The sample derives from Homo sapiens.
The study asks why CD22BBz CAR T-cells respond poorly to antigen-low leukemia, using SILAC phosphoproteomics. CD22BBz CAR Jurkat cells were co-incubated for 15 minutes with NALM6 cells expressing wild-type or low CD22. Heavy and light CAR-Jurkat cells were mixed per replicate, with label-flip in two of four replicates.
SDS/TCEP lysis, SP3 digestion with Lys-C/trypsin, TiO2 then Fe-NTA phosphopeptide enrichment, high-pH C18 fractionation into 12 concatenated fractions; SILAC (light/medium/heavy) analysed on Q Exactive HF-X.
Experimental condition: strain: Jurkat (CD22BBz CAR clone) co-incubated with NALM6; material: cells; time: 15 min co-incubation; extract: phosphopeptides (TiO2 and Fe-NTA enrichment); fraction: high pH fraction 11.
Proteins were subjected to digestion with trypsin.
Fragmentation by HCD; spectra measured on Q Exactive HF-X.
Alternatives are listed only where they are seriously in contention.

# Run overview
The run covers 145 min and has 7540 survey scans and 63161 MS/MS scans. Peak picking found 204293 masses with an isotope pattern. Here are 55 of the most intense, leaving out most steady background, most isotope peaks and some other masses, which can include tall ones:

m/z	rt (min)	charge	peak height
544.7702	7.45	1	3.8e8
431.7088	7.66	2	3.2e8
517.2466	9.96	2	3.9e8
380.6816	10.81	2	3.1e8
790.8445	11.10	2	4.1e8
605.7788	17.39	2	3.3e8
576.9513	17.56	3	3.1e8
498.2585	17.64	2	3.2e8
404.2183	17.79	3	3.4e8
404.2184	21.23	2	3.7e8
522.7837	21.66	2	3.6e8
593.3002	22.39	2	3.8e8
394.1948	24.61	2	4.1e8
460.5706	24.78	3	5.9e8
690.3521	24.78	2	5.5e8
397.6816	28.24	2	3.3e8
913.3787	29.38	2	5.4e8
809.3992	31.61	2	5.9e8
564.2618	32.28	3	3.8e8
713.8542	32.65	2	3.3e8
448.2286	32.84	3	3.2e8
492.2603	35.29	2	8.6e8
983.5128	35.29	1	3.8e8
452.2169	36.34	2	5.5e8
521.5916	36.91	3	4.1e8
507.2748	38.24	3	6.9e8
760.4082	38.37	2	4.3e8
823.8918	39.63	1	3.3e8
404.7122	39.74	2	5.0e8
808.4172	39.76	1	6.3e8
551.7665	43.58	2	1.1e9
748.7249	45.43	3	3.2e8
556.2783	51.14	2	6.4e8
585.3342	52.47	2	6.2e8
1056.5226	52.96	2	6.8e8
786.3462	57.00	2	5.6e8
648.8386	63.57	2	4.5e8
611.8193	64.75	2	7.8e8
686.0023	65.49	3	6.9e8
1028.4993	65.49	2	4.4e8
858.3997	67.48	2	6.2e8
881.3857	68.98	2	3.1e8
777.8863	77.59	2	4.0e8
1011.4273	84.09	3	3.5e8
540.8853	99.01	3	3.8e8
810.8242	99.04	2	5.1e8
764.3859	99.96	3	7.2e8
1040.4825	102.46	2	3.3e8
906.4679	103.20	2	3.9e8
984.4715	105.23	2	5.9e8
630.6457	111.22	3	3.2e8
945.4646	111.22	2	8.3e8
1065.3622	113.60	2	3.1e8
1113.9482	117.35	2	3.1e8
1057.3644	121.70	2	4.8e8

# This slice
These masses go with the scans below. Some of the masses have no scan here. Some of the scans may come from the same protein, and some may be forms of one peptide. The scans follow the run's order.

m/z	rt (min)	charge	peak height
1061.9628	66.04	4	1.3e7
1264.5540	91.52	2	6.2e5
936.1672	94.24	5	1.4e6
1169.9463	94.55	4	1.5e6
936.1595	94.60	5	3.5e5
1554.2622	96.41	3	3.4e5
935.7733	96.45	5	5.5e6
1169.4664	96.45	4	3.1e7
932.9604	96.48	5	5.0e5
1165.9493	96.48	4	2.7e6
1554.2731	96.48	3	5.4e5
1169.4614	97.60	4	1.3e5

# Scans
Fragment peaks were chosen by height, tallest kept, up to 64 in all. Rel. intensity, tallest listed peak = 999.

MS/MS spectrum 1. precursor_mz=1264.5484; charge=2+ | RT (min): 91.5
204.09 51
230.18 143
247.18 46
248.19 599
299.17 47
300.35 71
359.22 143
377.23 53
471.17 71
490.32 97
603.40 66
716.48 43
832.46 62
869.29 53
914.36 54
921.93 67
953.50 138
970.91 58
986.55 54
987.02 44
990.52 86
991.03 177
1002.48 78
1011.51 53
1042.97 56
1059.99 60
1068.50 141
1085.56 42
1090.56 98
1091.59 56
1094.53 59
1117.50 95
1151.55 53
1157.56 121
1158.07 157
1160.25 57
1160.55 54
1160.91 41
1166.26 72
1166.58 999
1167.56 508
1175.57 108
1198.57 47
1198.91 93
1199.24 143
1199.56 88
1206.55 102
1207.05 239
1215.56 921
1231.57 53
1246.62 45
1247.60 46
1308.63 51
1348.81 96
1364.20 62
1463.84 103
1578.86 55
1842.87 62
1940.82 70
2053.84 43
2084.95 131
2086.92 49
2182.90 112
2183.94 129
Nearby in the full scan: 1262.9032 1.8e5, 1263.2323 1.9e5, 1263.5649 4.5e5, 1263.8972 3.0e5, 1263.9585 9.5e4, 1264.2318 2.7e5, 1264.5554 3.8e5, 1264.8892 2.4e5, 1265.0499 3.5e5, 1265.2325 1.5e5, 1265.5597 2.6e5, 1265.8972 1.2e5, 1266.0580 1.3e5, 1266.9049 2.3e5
Putative IDs:
1. AGNS[+79.9663]DS[+79.9663]EEDDANGR[+6.0201]VELILEPK[+4.0251] - 99%
From: WASH complex subunit 2A (WASHC2A, Q641Q2) (or a close relative)
Ions assigned: 230.18 -> y2-H2O, 248.19 -> y2, 359.22 -> y3-H2O, 377.23 -> y3, 490.32 -> y4, 603.40 -> y5, 716.48 -> y6, 914.36 -> b17-H3PO4 2+, 953.50 -> y17-H3PO4 2+, 970.91 -> b18-H3PO4 2+, 1002.48 -> y17 2+, 1059.99 -> y18 2+, 1215.56 -> p-H3PO4 2+, 1348.81 -> y12, 1463.84 -> y13, 1578.86 -> y14, 1940.82 -> b18-H3PO4, 2182.90 -> b20-H3PO4

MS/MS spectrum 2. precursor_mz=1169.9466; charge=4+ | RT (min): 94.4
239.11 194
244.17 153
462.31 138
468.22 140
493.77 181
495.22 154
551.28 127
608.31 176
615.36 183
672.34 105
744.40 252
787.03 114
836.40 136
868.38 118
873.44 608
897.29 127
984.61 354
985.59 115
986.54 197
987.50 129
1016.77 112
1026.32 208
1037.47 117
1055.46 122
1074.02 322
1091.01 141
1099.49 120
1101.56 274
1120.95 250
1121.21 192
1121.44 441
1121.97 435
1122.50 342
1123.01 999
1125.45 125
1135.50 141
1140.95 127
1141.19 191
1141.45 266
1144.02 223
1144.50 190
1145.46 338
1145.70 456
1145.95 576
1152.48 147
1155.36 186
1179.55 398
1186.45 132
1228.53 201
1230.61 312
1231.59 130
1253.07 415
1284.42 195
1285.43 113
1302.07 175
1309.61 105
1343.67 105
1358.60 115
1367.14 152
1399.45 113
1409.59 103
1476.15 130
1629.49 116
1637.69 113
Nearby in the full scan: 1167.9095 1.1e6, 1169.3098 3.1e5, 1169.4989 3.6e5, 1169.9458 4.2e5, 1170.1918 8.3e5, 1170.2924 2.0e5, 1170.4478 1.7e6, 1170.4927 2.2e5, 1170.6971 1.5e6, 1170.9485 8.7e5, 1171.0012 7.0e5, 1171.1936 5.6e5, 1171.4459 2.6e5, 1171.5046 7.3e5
Putative IDs:
1. HTTQM[+15.9949]S[+79.9663]DEEEDDDGC[+57.0215]DLFADS[+79.9663]EKEEEDIEDIEENTRPK - 90%
2. HTT[+79.9663]QM[+15.9949]SDEEEDDDGC[+57.0215]DLFADS[+79.9663]EKEEEDIEDIEENTRPK - 5%
Positional isomers that this scan does not fully resolve.
From: WASH complex subunit 2A (WASHC2A, Q641Q2) (or a close relative)
Ions assigned (best match): 239.11 -> b2, 244.17 -> y2, 468.22 -> b4, 493.77 -> y8 2+, 551.28 -> y9 2+, 615.36 -> y5, 672.34 -> y11 2+, 744.40 -> y6, 868.38 -> y21 3+, 873.44 -> y7, 897.29 -> b7, 986.54 -> y8, 1016.77 -> y25 3+, 1026.32 -> b8, 1101.56 -> y9, 1135.50 -> y18 2+, 1144.02 -> y19-H3PO4 2+, 1145.46 -> p-H3PO4 4+, 1145.70 -> p-H3PO4 4+ isotope, 1145.95 -> p-H3PO4 4+ 2nd isotope, 1155.36 -> b9, 1179.55 -> y20-H3PO4 2+, 1186.45 -> b10-H3PO4, 1228.53 -> y20 2+, 1230.61 -> y10, 1253.07 -> y21-H3PO4 2+, 1284.42 -> b10, 1302.07 -> y21 2+, 1309.61 -> y22-H3PO4 2+, 1343.67 -> y11, 1358.60 -> y22 2+, 1367.14 -> y23-H3PO4 2+, 1399.45 -> b11, 1629.49 -> b13

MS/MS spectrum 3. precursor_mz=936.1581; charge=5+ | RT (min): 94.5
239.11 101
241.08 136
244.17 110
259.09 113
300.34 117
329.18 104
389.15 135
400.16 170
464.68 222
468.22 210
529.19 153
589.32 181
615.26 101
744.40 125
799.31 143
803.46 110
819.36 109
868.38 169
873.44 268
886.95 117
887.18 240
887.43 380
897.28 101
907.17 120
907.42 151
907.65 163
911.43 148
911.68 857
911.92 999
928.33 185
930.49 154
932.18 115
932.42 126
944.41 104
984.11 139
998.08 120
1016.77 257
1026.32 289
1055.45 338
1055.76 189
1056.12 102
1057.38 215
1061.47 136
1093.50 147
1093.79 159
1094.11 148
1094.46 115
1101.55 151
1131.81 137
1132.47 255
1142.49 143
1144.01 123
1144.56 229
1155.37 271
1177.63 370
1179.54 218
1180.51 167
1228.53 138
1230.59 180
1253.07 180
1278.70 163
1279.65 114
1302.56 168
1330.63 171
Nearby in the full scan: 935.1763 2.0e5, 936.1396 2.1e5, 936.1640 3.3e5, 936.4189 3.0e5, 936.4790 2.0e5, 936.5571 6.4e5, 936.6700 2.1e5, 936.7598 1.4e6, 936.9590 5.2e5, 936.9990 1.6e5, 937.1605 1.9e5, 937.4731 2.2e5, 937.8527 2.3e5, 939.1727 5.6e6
The same neutral mass as scan 2, at another charge and at about the same time. Shared peaks include that scan's y2, y6, y7, y9, y10, y20 2+, y21 3+ and y25 3+.
Putative IDs:
1. HTTQM[+15.9949]S[+79.9663]DEEEDDDGC[+57.0215]DLFADS[+79.9663]EKEEEDIEDIEENTRPK - 90%
From: WASH complex subunit 2A (WASHC2A, Q641Q2) (or a close relative)
Ions assigned: 239.11 -> b2, 244.17 -> y2, 389.15 -> internal C[+57.0215]DL, 400.16 -> b7-H3PO4 2+, 464.68 -> b8-H3PO4 2+, 468.22 -> b4, 529.19 -> b9-H3PO4 2+, 615.26 -> b5, 744.40 -> y6, 799.31 -> b7-H3PO4, 819.36 -> y20 3+, 868.38 -> y21 3+, 873.44 -> y7, 897.28 -> b7, 944.41 -> y23 3+, 1016.77 -> y25 3+, 1026.32 -> b8, 1057.38 -> b9-H3PO4, 1101.55 -> y9, 1131.81 -> y28 3+, 1144.01 -> y19-H3PO4 2+, 1155.37 -> b9, 1179.54 -> y20-H3PO4 2+, 1228.53 -> y20 2+, 1230.59 -> y10, 1253.07 -> y21-H3PO4 2+

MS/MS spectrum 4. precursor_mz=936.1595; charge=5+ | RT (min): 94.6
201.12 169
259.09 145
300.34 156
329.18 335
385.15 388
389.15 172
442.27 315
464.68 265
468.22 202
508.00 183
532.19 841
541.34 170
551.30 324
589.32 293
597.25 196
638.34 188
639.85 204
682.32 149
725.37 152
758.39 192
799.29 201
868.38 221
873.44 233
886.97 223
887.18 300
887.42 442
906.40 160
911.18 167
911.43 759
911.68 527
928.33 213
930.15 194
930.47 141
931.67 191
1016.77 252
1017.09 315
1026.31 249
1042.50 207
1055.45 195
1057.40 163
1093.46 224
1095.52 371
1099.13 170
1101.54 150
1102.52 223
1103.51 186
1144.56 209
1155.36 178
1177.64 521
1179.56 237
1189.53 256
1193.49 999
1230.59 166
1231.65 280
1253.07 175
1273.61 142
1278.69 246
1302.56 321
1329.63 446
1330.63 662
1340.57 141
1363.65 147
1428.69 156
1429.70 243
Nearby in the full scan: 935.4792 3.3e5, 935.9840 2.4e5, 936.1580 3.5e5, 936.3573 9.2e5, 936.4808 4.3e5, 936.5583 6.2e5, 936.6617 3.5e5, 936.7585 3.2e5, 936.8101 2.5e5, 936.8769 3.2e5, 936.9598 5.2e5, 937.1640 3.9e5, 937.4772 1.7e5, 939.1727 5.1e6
The same neutral mass as scan 2, in a different charge state and at about the same time. Recurring here: that scan's b4, b8, b9, y7, y9, y10, y21 3+ and y25 3+.
Putative IDs:
1. HTTQM[+15.9949]S[+79.9663]DEEEDDDGC[+57.0215]DLFADS[+79.9663]EKEEEDIEDIEENTRPK - 55%
2. HT[+79.9663]TQM[+15.9949]SDEEEDDDGC[+57.0215]DLFADS[+79.9663]EKEEEDIEDIEENTRPK - 20%
3. HTT[+79.9663]QM[+15.9949]SDEEEDDDGC[+57.0215]DLFADS[+79.9663]EKEEEDIEDIEENTRPK - 10%
Positional isomers that this scan does not fully resolve.
From: WASH complex subunit 2A (WASHC2A, Q641Q2) (or a close relative)
Ions assigned (best match): 464.68 -> b8-H3PO4 2+, 468.22 -> b4, 597.25 -> b5-H2O, 799.29 -> b7-H3PO4, 868.38 -> y21 3+, 873.44 -> y7, 928.33 -> b8-H3PO4, 1016.77 -> y25 3+, 1026.31 -> b8, 1057.40 -> b9-H3PO4, 1093.46 -> y27 3+, 1101.54 -> y9, 1155.36 -> b9, 1179.56 -> y20-H3PO4 2+, 1230.59 -> y10, 1253.07 -> y21-H3PO4 2+

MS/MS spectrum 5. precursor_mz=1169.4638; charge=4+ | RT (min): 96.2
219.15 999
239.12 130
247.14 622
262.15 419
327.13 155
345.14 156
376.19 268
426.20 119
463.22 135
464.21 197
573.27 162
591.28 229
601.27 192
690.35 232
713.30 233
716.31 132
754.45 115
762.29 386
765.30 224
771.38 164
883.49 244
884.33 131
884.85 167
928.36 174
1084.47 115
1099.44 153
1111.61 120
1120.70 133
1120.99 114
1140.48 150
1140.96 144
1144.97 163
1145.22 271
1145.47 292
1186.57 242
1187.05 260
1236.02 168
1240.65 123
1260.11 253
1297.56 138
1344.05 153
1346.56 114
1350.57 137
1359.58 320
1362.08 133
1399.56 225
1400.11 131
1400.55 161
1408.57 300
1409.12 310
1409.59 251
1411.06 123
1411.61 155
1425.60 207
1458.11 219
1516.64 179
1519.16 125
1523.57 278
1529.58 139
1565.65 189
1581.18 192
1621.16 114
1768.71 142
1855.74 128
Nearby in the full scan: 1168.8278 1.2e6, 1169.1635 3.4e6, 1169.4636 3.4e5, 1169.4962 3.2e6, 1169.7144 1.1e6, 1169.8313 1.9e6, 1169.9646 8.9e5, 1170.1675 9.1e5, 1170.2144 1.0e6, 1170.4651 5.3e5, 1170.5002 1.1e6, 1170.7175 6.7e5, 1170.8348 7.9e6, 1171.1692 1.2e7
Putative IDs:
1. HTTQMS[+79.9663]DEEEDDDGC[+57.0215]DLFADS[+79.9663]EK[+4.0251]EEEDIEDIEENTR[+6.0201]PK[+4.0251] - 40%
2. HTT[+79.9663]QMSDEEEDDDGC[+57.0215]DLFADS[+79.9663]EK[+4.0251]EEEDIEDIEENTR[+6.0201]PK[+4.0251] - 20%
Positional isomers that this scan does not fully resolve.
From: WASH complex subunit 2A (WASHC2A, Q641Q2) (or a close relative), if the peptide is right
Ions assigned (best match): 239.12 -> b2, 754.45 -> y6, 883.49 -> y7, 1111.61 -> y9, 1144.97 -> p-H3PO4 4+, 1145.22 -> p-H3PO4 4+ isotope, 1145.47 -> p-H3PO4 4+ 2nd isotope, 1186.57 -> y20-H3PO4 2+, 1240.65 -> y10, 1260.11 -> y21-H3PO4 2+

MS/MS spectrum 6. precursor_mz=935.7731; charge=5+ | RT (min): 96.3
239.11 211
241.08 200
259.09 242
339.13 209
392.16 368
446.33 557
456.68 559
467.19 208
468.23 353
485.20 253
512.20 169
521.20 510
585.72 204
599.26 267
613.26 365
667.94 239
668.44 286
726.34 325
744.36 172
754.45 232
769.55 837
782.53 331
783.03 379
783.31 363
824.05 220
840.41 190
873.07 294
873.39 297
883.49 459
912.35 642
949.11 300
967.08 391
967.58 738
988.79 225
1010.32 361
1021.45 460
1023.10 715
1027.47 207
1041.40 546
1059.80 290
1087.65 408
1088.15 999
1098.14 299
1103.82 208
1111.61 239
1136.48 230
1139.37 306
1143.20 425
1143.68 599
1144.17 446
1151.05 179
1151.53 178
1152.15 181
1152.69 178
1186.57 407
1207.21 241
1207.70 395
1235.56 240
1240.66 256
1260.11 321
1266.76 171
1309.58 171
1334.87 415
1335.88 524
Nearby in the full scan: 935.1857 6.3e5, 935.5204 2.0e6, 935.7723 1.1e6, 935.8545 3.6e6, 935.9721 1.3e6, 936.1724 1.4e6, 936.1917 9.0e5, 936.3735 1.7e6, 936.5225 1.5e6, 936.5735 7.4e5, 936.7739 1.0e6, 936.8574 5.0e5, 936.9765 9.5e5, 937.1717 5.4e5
Putative IDs:
1. HTTQMS[+79.9663]DEEEDDDGC[+57.0215]DLFADS[+79.9663]EK[+4.0251]EEEDIEDIEENTR[+6.0201]PK[+4.0251] - 90%
From: WASH complex subunit 2A (WASHC2A, Q641Q2) (or a close relative)
Ions assigned: 239.11 -> b2, 241.08 -> internal EE-H2O, 259.09 -> internal EE, 392.16 -> b7-H3PO4 2+, 456.68 -> b8-H3PO4 2+, 468.23 -> b4, 521.20 -> b9-H3PO4 2+, 585.72 -> b10-H3PO4 2+, 599.26 -> b5, 754.45 -> y6, 783.31 -> b7-H3PO4, 824.05 -> y20 3+, 873.07 -> y21 3+, 883.49 -> y7, 912.35 -> b8-H3PO4, 949.11 -> y23 3+, 1010.32 -> b8, 1021.45 -> y25 3+, 1041.40 -> b9-H3PO4, 1059.80 -> y26 3+, 1098.14 -> y27 3+, 1111.61 -> y9, 1136.48 -> y28 3+, 1139.37 -> b9, 1151.05 -> y19-H3PO4 2+, 1186.57 -> y20-H3PO4 2+, 1235.56 -> y20 2+, 1240.66 -> y10, 1260.11 -> y21-H3PO4 2+, 1335.88 -> b22-NH3 2+

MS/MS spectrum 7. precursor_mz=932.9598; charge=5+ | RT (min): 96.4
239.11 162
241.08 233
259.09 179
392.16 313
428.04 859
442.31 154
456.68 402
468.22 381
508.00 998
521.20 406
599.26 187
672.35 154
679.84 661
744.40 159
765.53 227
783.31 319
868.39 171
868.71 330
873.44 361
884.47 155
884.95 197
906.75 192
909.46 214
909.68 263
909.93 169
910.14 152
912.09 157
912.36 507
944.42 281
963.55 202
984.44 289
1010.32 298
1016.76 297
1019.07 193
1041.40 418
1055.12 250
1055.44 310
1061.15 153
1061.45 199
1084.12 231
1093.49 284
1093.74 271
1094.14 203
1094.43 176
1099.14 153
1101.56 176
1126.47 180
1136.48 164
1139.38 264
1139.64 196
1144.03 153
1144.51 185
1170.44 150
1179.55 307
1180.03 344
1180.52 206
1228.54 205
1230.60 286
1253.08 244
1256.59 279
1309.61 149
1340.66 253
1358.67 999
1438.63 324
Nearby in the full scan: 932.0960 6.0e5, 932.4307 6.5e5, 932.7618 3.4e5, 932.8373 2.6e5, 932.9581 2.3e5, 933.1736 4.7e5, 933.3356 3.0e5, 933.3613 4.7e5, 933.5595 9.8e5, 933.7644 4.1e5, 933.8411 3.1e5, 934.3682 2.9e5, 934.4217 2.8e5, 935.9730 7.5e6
Compared with scan 3, the neutral mass is about 15.99 Da lighter. Shared peaks include scan 3's b4, y6, y7, y9, y10, y20 2+, y23 3+ and y25 3+. Shifted by that mass: that scan's b5 to 599.26, b8 to 1010.32, b9 to 1139.38.
Putative IDs:
1. HTTQMS[+79.9663]DEEEDDDGC[+57.0215]DLFADS[+79.9663]EKEEEDIEDIEENTRPK - 99%
From: WASH complex subunit 2A (WASHC2A, Q641Q2) (or a close relative)
Ions assigned: 239.11 -> b2, 241.08 -> internal EE-H2O, 259.09 -> internal EE, 392.16 -> b7-H3PO4 2+, 456.68 -> b8-H3PO4 2+, 468.22 -> b4, 521.20 -> b9-H3PO4 2+, 599.26 -> b5, 672.35 -> y11 2+, 744.40 -> y6, 783.31 -> b7-H3PO4, 873.44 -> y7, 912.36 -> b8-H3PO4, 944.42 -> y23 3+, 1010.32 -> b8, 1016.76 -> y25 3+, 1041.40 -> b9-H3PO4, 1055.12 -> y26 3+, 1101.56 -> y9, 1139.38 -> b9, 1144.03 -> y19-H3PO4 2+, 1170.44 -> b10-H3PO4, 1179.55 -> y20-H3PO4 2+, 1228.54 -> y20 2+, 1230.60 -> y10, 1253.08 -> y21-H3PO4 2+, 1309.61 -> y22-H3PO4 2+

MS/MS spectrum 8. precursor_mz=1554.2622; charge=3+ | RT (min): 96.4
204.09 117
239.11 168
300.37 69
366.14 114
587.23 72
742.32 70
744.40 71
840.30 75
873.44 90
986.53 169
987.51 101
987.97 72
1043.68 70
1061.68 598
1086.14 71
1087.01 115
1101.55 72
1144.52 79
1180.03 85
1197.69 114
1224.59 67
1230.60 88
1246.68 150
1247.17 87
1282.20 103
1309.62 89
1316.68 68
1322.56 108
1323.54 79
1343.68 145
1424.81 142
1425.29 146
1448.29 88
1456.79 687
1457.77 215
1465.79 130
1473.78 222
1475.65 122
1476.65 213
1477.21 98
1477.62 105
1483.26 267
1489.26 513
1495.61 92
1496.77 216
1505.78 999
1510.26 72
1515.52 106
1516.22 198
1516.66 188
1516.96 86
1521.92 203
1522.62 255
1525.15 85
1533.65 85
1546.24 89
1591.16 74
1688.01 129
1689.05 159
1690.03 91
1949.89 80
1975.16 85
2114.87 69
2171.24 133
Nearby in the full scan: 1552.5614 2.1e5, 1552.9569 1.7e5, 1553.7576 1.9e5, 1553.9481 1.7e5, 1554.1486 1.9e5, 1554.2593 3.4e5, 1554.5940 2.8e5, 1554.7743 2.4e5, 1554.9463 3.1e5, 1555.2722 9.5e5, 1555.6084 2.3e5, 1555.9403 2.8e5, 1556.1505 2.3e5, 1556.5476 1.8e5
Putative IDs:
1. HTTQMS[+79.9663]DEEEDDDGC[+57.0215]DLFADS[+79.9663]EKEEEDIEDIEENTRPK - 35%
2. HTT[+79.9663]QMSDEEEDDDGC[+57.0215]DLFADS[+79.9663]EKEEEDIEDIEENTRPK - 20%
Positional isomers that this scan does not fully resolve.
From: WASH complex subunit 2A (WASHC2A, Q641Q2) (or a close relative), if the peptide is right
Ions assigned (best match): 239.11 -> b2, 744.40 -> y6, 873.44 -> y7, 986.53 -> y8, 1101.55 -> y9, 1230.60 -> y10, 1309.62 -> y22-H3PO4 2+, 1343.68 -> y11, 1475.65 -> y25-H3PO4 2+, 1515.52 -> b13-H3PO4

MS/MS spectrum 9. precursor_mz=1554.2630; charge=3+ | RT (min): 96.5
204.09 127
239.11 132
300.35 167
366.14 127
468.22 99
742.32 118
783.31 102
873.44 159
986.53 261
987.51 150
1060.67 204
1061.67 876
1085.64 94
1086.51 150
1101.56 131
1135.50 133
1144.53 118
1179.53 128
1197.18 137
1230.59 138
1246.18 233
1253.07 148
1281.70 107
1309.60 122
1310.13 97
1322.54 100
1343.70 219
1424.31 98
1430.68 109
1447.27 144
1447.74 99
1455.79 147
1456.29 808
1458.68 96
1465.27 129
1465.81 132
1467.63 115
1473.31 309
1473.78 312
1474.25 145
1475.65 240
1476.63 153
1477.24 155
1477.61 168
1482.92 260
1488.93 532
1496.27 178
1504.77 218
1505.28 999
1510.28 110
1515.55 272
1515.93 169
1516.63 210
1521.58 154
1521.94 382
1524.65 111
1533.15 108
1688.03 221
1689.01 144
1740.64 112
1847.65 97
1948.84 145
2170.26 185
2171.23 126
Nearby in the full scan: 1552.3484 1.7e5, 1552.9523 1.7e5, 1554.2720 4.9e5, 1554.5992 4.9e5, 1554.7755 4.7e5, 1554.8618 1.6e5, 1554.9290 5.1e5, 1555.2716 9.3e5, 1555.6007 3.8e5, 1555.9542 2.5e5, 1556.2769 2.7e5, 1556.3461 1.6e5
The same neutral mass as scan 7, in a different charge state and at about the same time. Shared peaks include scan 7's b2, b4, y7, y9 and y10.
Putative IDs:
1. HTTQMS[+79.9663]DEEEDDDGC[+57.0215]DLFADS[+79.9663]EKEEEDIEDIEENTRPK - 85%
From: WASH complex subunit 2A (WASHC2A, Q641Q2) (or a close relative)
Ions assigned: 239.11 -> b2, 468.22 -> b4, 783.31 -> b7-H3PO4, 873.44 -> y7, 986.53 -> y8, 1086.51 -> y18-H3PO4 2+, 1101.56 -> y9, 1135.50 -> y18 2+, 1179.53 -> y20-H3PO4 2+, 1230.59 -> y10, 1253.07 -> y21-H3PO4 2+, 1309.60 -> y22-H3PO4 2+, 1343.70 -> y11, 1458.68 -> y12, 1475.65 -> y25-H3PO4 2+, 1521.58 -> p-H3PO4 3+, 1524.65 -> y25 2+, 1533.15 -> y26-H3PO4 2+

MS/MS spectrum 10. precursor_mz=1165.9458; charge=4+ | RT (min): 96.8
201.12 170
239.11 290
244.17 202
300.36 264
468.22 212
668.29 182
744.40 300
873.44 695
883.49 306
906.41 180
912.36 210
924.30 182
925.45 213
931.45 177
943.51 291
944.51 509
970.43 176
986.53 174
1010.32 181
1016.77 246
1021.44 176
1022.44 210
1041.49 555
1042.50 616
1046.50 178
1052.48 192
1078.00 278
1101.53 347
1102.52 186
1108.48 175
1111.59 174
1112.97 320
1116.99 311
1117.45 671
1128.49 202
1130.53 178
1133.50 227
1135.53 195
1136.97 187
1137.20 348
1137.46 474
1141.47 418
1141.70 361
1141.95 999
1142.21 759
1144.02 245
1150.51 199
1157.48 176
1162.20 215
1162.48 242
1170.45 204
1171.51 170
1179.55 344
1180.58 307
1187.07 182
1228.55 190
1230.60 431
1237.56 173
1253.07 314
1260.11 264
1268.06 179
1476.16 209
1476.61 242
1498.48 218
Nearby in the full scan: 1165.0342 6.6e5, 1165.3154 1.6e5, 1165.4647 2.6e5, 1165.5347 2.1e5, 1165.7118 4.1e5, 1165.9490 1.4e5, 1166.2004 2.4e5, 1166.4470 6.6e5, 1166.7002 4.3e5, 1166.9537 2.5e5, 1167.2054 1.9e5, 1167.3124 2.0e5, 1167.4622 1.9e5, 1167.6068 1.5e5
Same neutral mass as scan 7, in a different charge state and at about the same time. Recurring here: scan 7's b2, b4, b8, y6, y7, y10 and y25 3+.
Putative IDs:
1. HTTQMS[+79.9663]DEEEDDDGC[+57.0215]DLFADS[+79.9663]EKEEEDIEDIEENTRPK - 85%
From: WASH complex subunit 2A (WASHC2A, Q641Q2) (or a close relative)
Ions assigned: 239.11 -> b2, 244.17 -> y2, 468.22 -> b4, 668.29 -> b6-H3PO4, 744.40 -> y6, 873.44 -> y7, 912.36 -> b8-H3PO4, 924.30 -> b16-H3PO4 2+, 986.53 -> y8, 1010.32 -> b8, 1016.77 -> y25 3+, 1141.47 -> p-H3PO4 4+, 1144.02 -> y19-H3PO4 2+, 1170.45 -> b10-H3PO4, 1179.55 -> y20-H3PO4 2+, 1230.60 -> y10, 1253.07 -> y21-H3PO4 2+, 1498.48 -> b12

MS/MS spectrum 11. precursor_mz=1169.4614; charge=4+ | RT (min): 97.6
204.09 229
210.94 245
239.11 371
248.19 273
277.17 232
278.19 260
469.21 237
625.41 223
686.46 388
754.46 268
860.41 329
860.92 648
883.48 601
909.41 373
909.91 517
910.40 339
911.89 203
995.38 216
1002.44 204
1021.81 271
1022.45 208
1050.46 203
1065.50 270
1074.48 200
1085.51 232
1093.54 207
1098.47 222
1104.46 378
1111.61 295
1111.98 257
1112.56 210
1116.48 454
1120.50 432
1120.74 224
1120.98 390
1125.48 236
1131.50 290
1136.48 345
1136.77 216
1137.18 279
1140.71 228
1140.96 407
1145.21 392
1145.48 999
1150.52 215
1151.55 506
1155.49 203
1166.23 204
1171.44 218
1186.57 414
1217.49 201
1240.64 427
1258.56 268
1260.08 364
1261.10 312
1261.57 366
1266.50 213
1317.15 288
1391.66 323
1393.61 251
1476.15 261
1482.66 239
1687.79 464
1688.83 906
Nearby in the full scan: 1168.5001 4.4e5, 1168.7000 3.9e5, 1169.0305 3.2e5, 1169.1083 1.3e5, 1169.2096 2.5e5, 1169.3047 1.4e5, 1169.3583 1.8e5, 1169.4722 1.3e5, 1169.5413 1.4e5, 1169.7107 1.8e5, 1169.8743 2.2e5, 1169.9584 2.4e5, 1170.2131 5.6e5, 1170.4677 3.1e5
The same neutral mass as scan 6, at another charge. Recurring here: scan 6's b2, y6, y7, y9, y10 and y28 3+.
Putative IDs:
1. HTTQMS[+79.9663]DEEEDDDGC[+57.0215]DLFADS[+79.9663]EK[+4.0251]EEEDIEDIEENTR[+6.0201]PK[+4.0251] - 65%
2. HTT[+79.9663]QMSDEEEDDDGC[+57.0215]DLFADS[+79.9663]EK[+4.0251]EEEDIEDIEENTR[+6.0201]PK[+4.0251] - 20%
Positional isomers that this scan does not fully resolve.
From: WASH complex subunit 2A (WASHC2A, Q641Q2) (or a close relative)
Ions assigned (best match): 239.11 -> b2, 248.19 -> y2, 625.41 -> y5, 754.46 -> y6, 883.48 -> y7, 1002.44 -> y24 3+, 1093.54 -> y18-H3PO4 2+, 1111.61 -> y9, 1136.48 -> y28 3+, 1186.57 -> y20-H3PO4 2+, 1240.64 -> y10, 1260.08 -> y21-H3PO4 2+, 1482.66 -> y25-H3PO4 2+

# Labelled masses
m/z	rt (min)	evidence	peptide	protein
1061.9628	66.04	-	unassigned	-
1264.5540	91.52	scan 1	AGNS[+79.9663]DS[+79.9663]EEDDANGR[+6.0201]VELILEPK[+4.0251]	WASHC2A (or a close relative)
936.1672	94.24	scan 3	HTTQM[+15.9949]S[+79.9663]DEEEDDDGC[+57.0215]DLFADS[+79.9663]EKEEEDIEDIEENTRPK	WASHC2A (or a close relative)
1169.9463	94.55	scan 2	HTTQM[+15.9949]S[+79.9663]DEEEDDDGC[+57.0215]DLFADS[+79.9663]EKEEEDIEDIEENTRPK (site uncertain)	WASHC2A (or a close relative)
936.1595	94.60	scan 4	HTTQM[+15.9949]S[+79.9663]DEEEDDDGC[+57.0215]DLFADS[+79.9663]EKEEEDIEDIEENTRPK (site uncertain)	WASHC2A (or a close relative)
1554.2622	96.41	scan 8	HTTQMS[+79.9663]DEEEDDDGC[+57.0215]DLFADS[+79.9663]EKEEEDIEDIEENTRPK (only a guess)	WASHC2A (or a close relative), if the peptide is right
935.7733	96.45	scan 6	HTTQMS[+79.9663]DEEEDDDGC[+57.0215]DLFADS[+79.9663]EK[+4.0251]EEEDIEDIEENTR[+6.0201]PK[+4.0251]	WASHC2A (or a close relative)
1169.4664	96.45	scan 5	HTTQMS[+79.9663]DEEEDDDGC[+57.0215]DLFADS[+79.9663]EK[+4.0251]EEEDIEDIEENTR[+6.0201]PK[+4.0251] (only a guess)	WASHC2A (or a close relative), if the peptide is right
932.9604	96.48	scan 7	HTTQMS[+79.9663]DEEEDDDGC[+57.0215]DLFADS[+79.9663]EKEEEDIEDIEENTRPK	WASHC2A (or a close relative)
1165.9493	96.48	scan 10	HTTQMS[+79.9663]DEEEDDDGC[+57.0215]DLFADS[+79.9663]EKEEEDIEDIEENTRPK	WASHC2A (or a close relative)
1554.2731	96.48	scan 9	HTTQMS[+79.9663]DEEEDDDGC[+57.0215]DLFADS[+79.9663]EKEEEDIEDIEENTRPK	WASHC2A (or a close relative)
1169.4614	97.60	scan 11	HTTQMS[+79.9663]DEEEDDDGC[+57.0215]DLFADS[+79.9663]EK[+4.0251]EEEDIEDIEENTR[+6.0201]PK[+4.0251] (site uncertain)	WASHC2A (or a close relative)

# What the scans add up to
- Scans 1, 2, 3, 4, 6, 7, 9, 10 and 11: 2 peptides of WASH complex subunit 2A (WASHC2A, Q641Q2). These scans cover residues 155-176 and 245-282 of its 1341 residues. Each could also come from a close relative. Scans 5 and 8 may belong here too.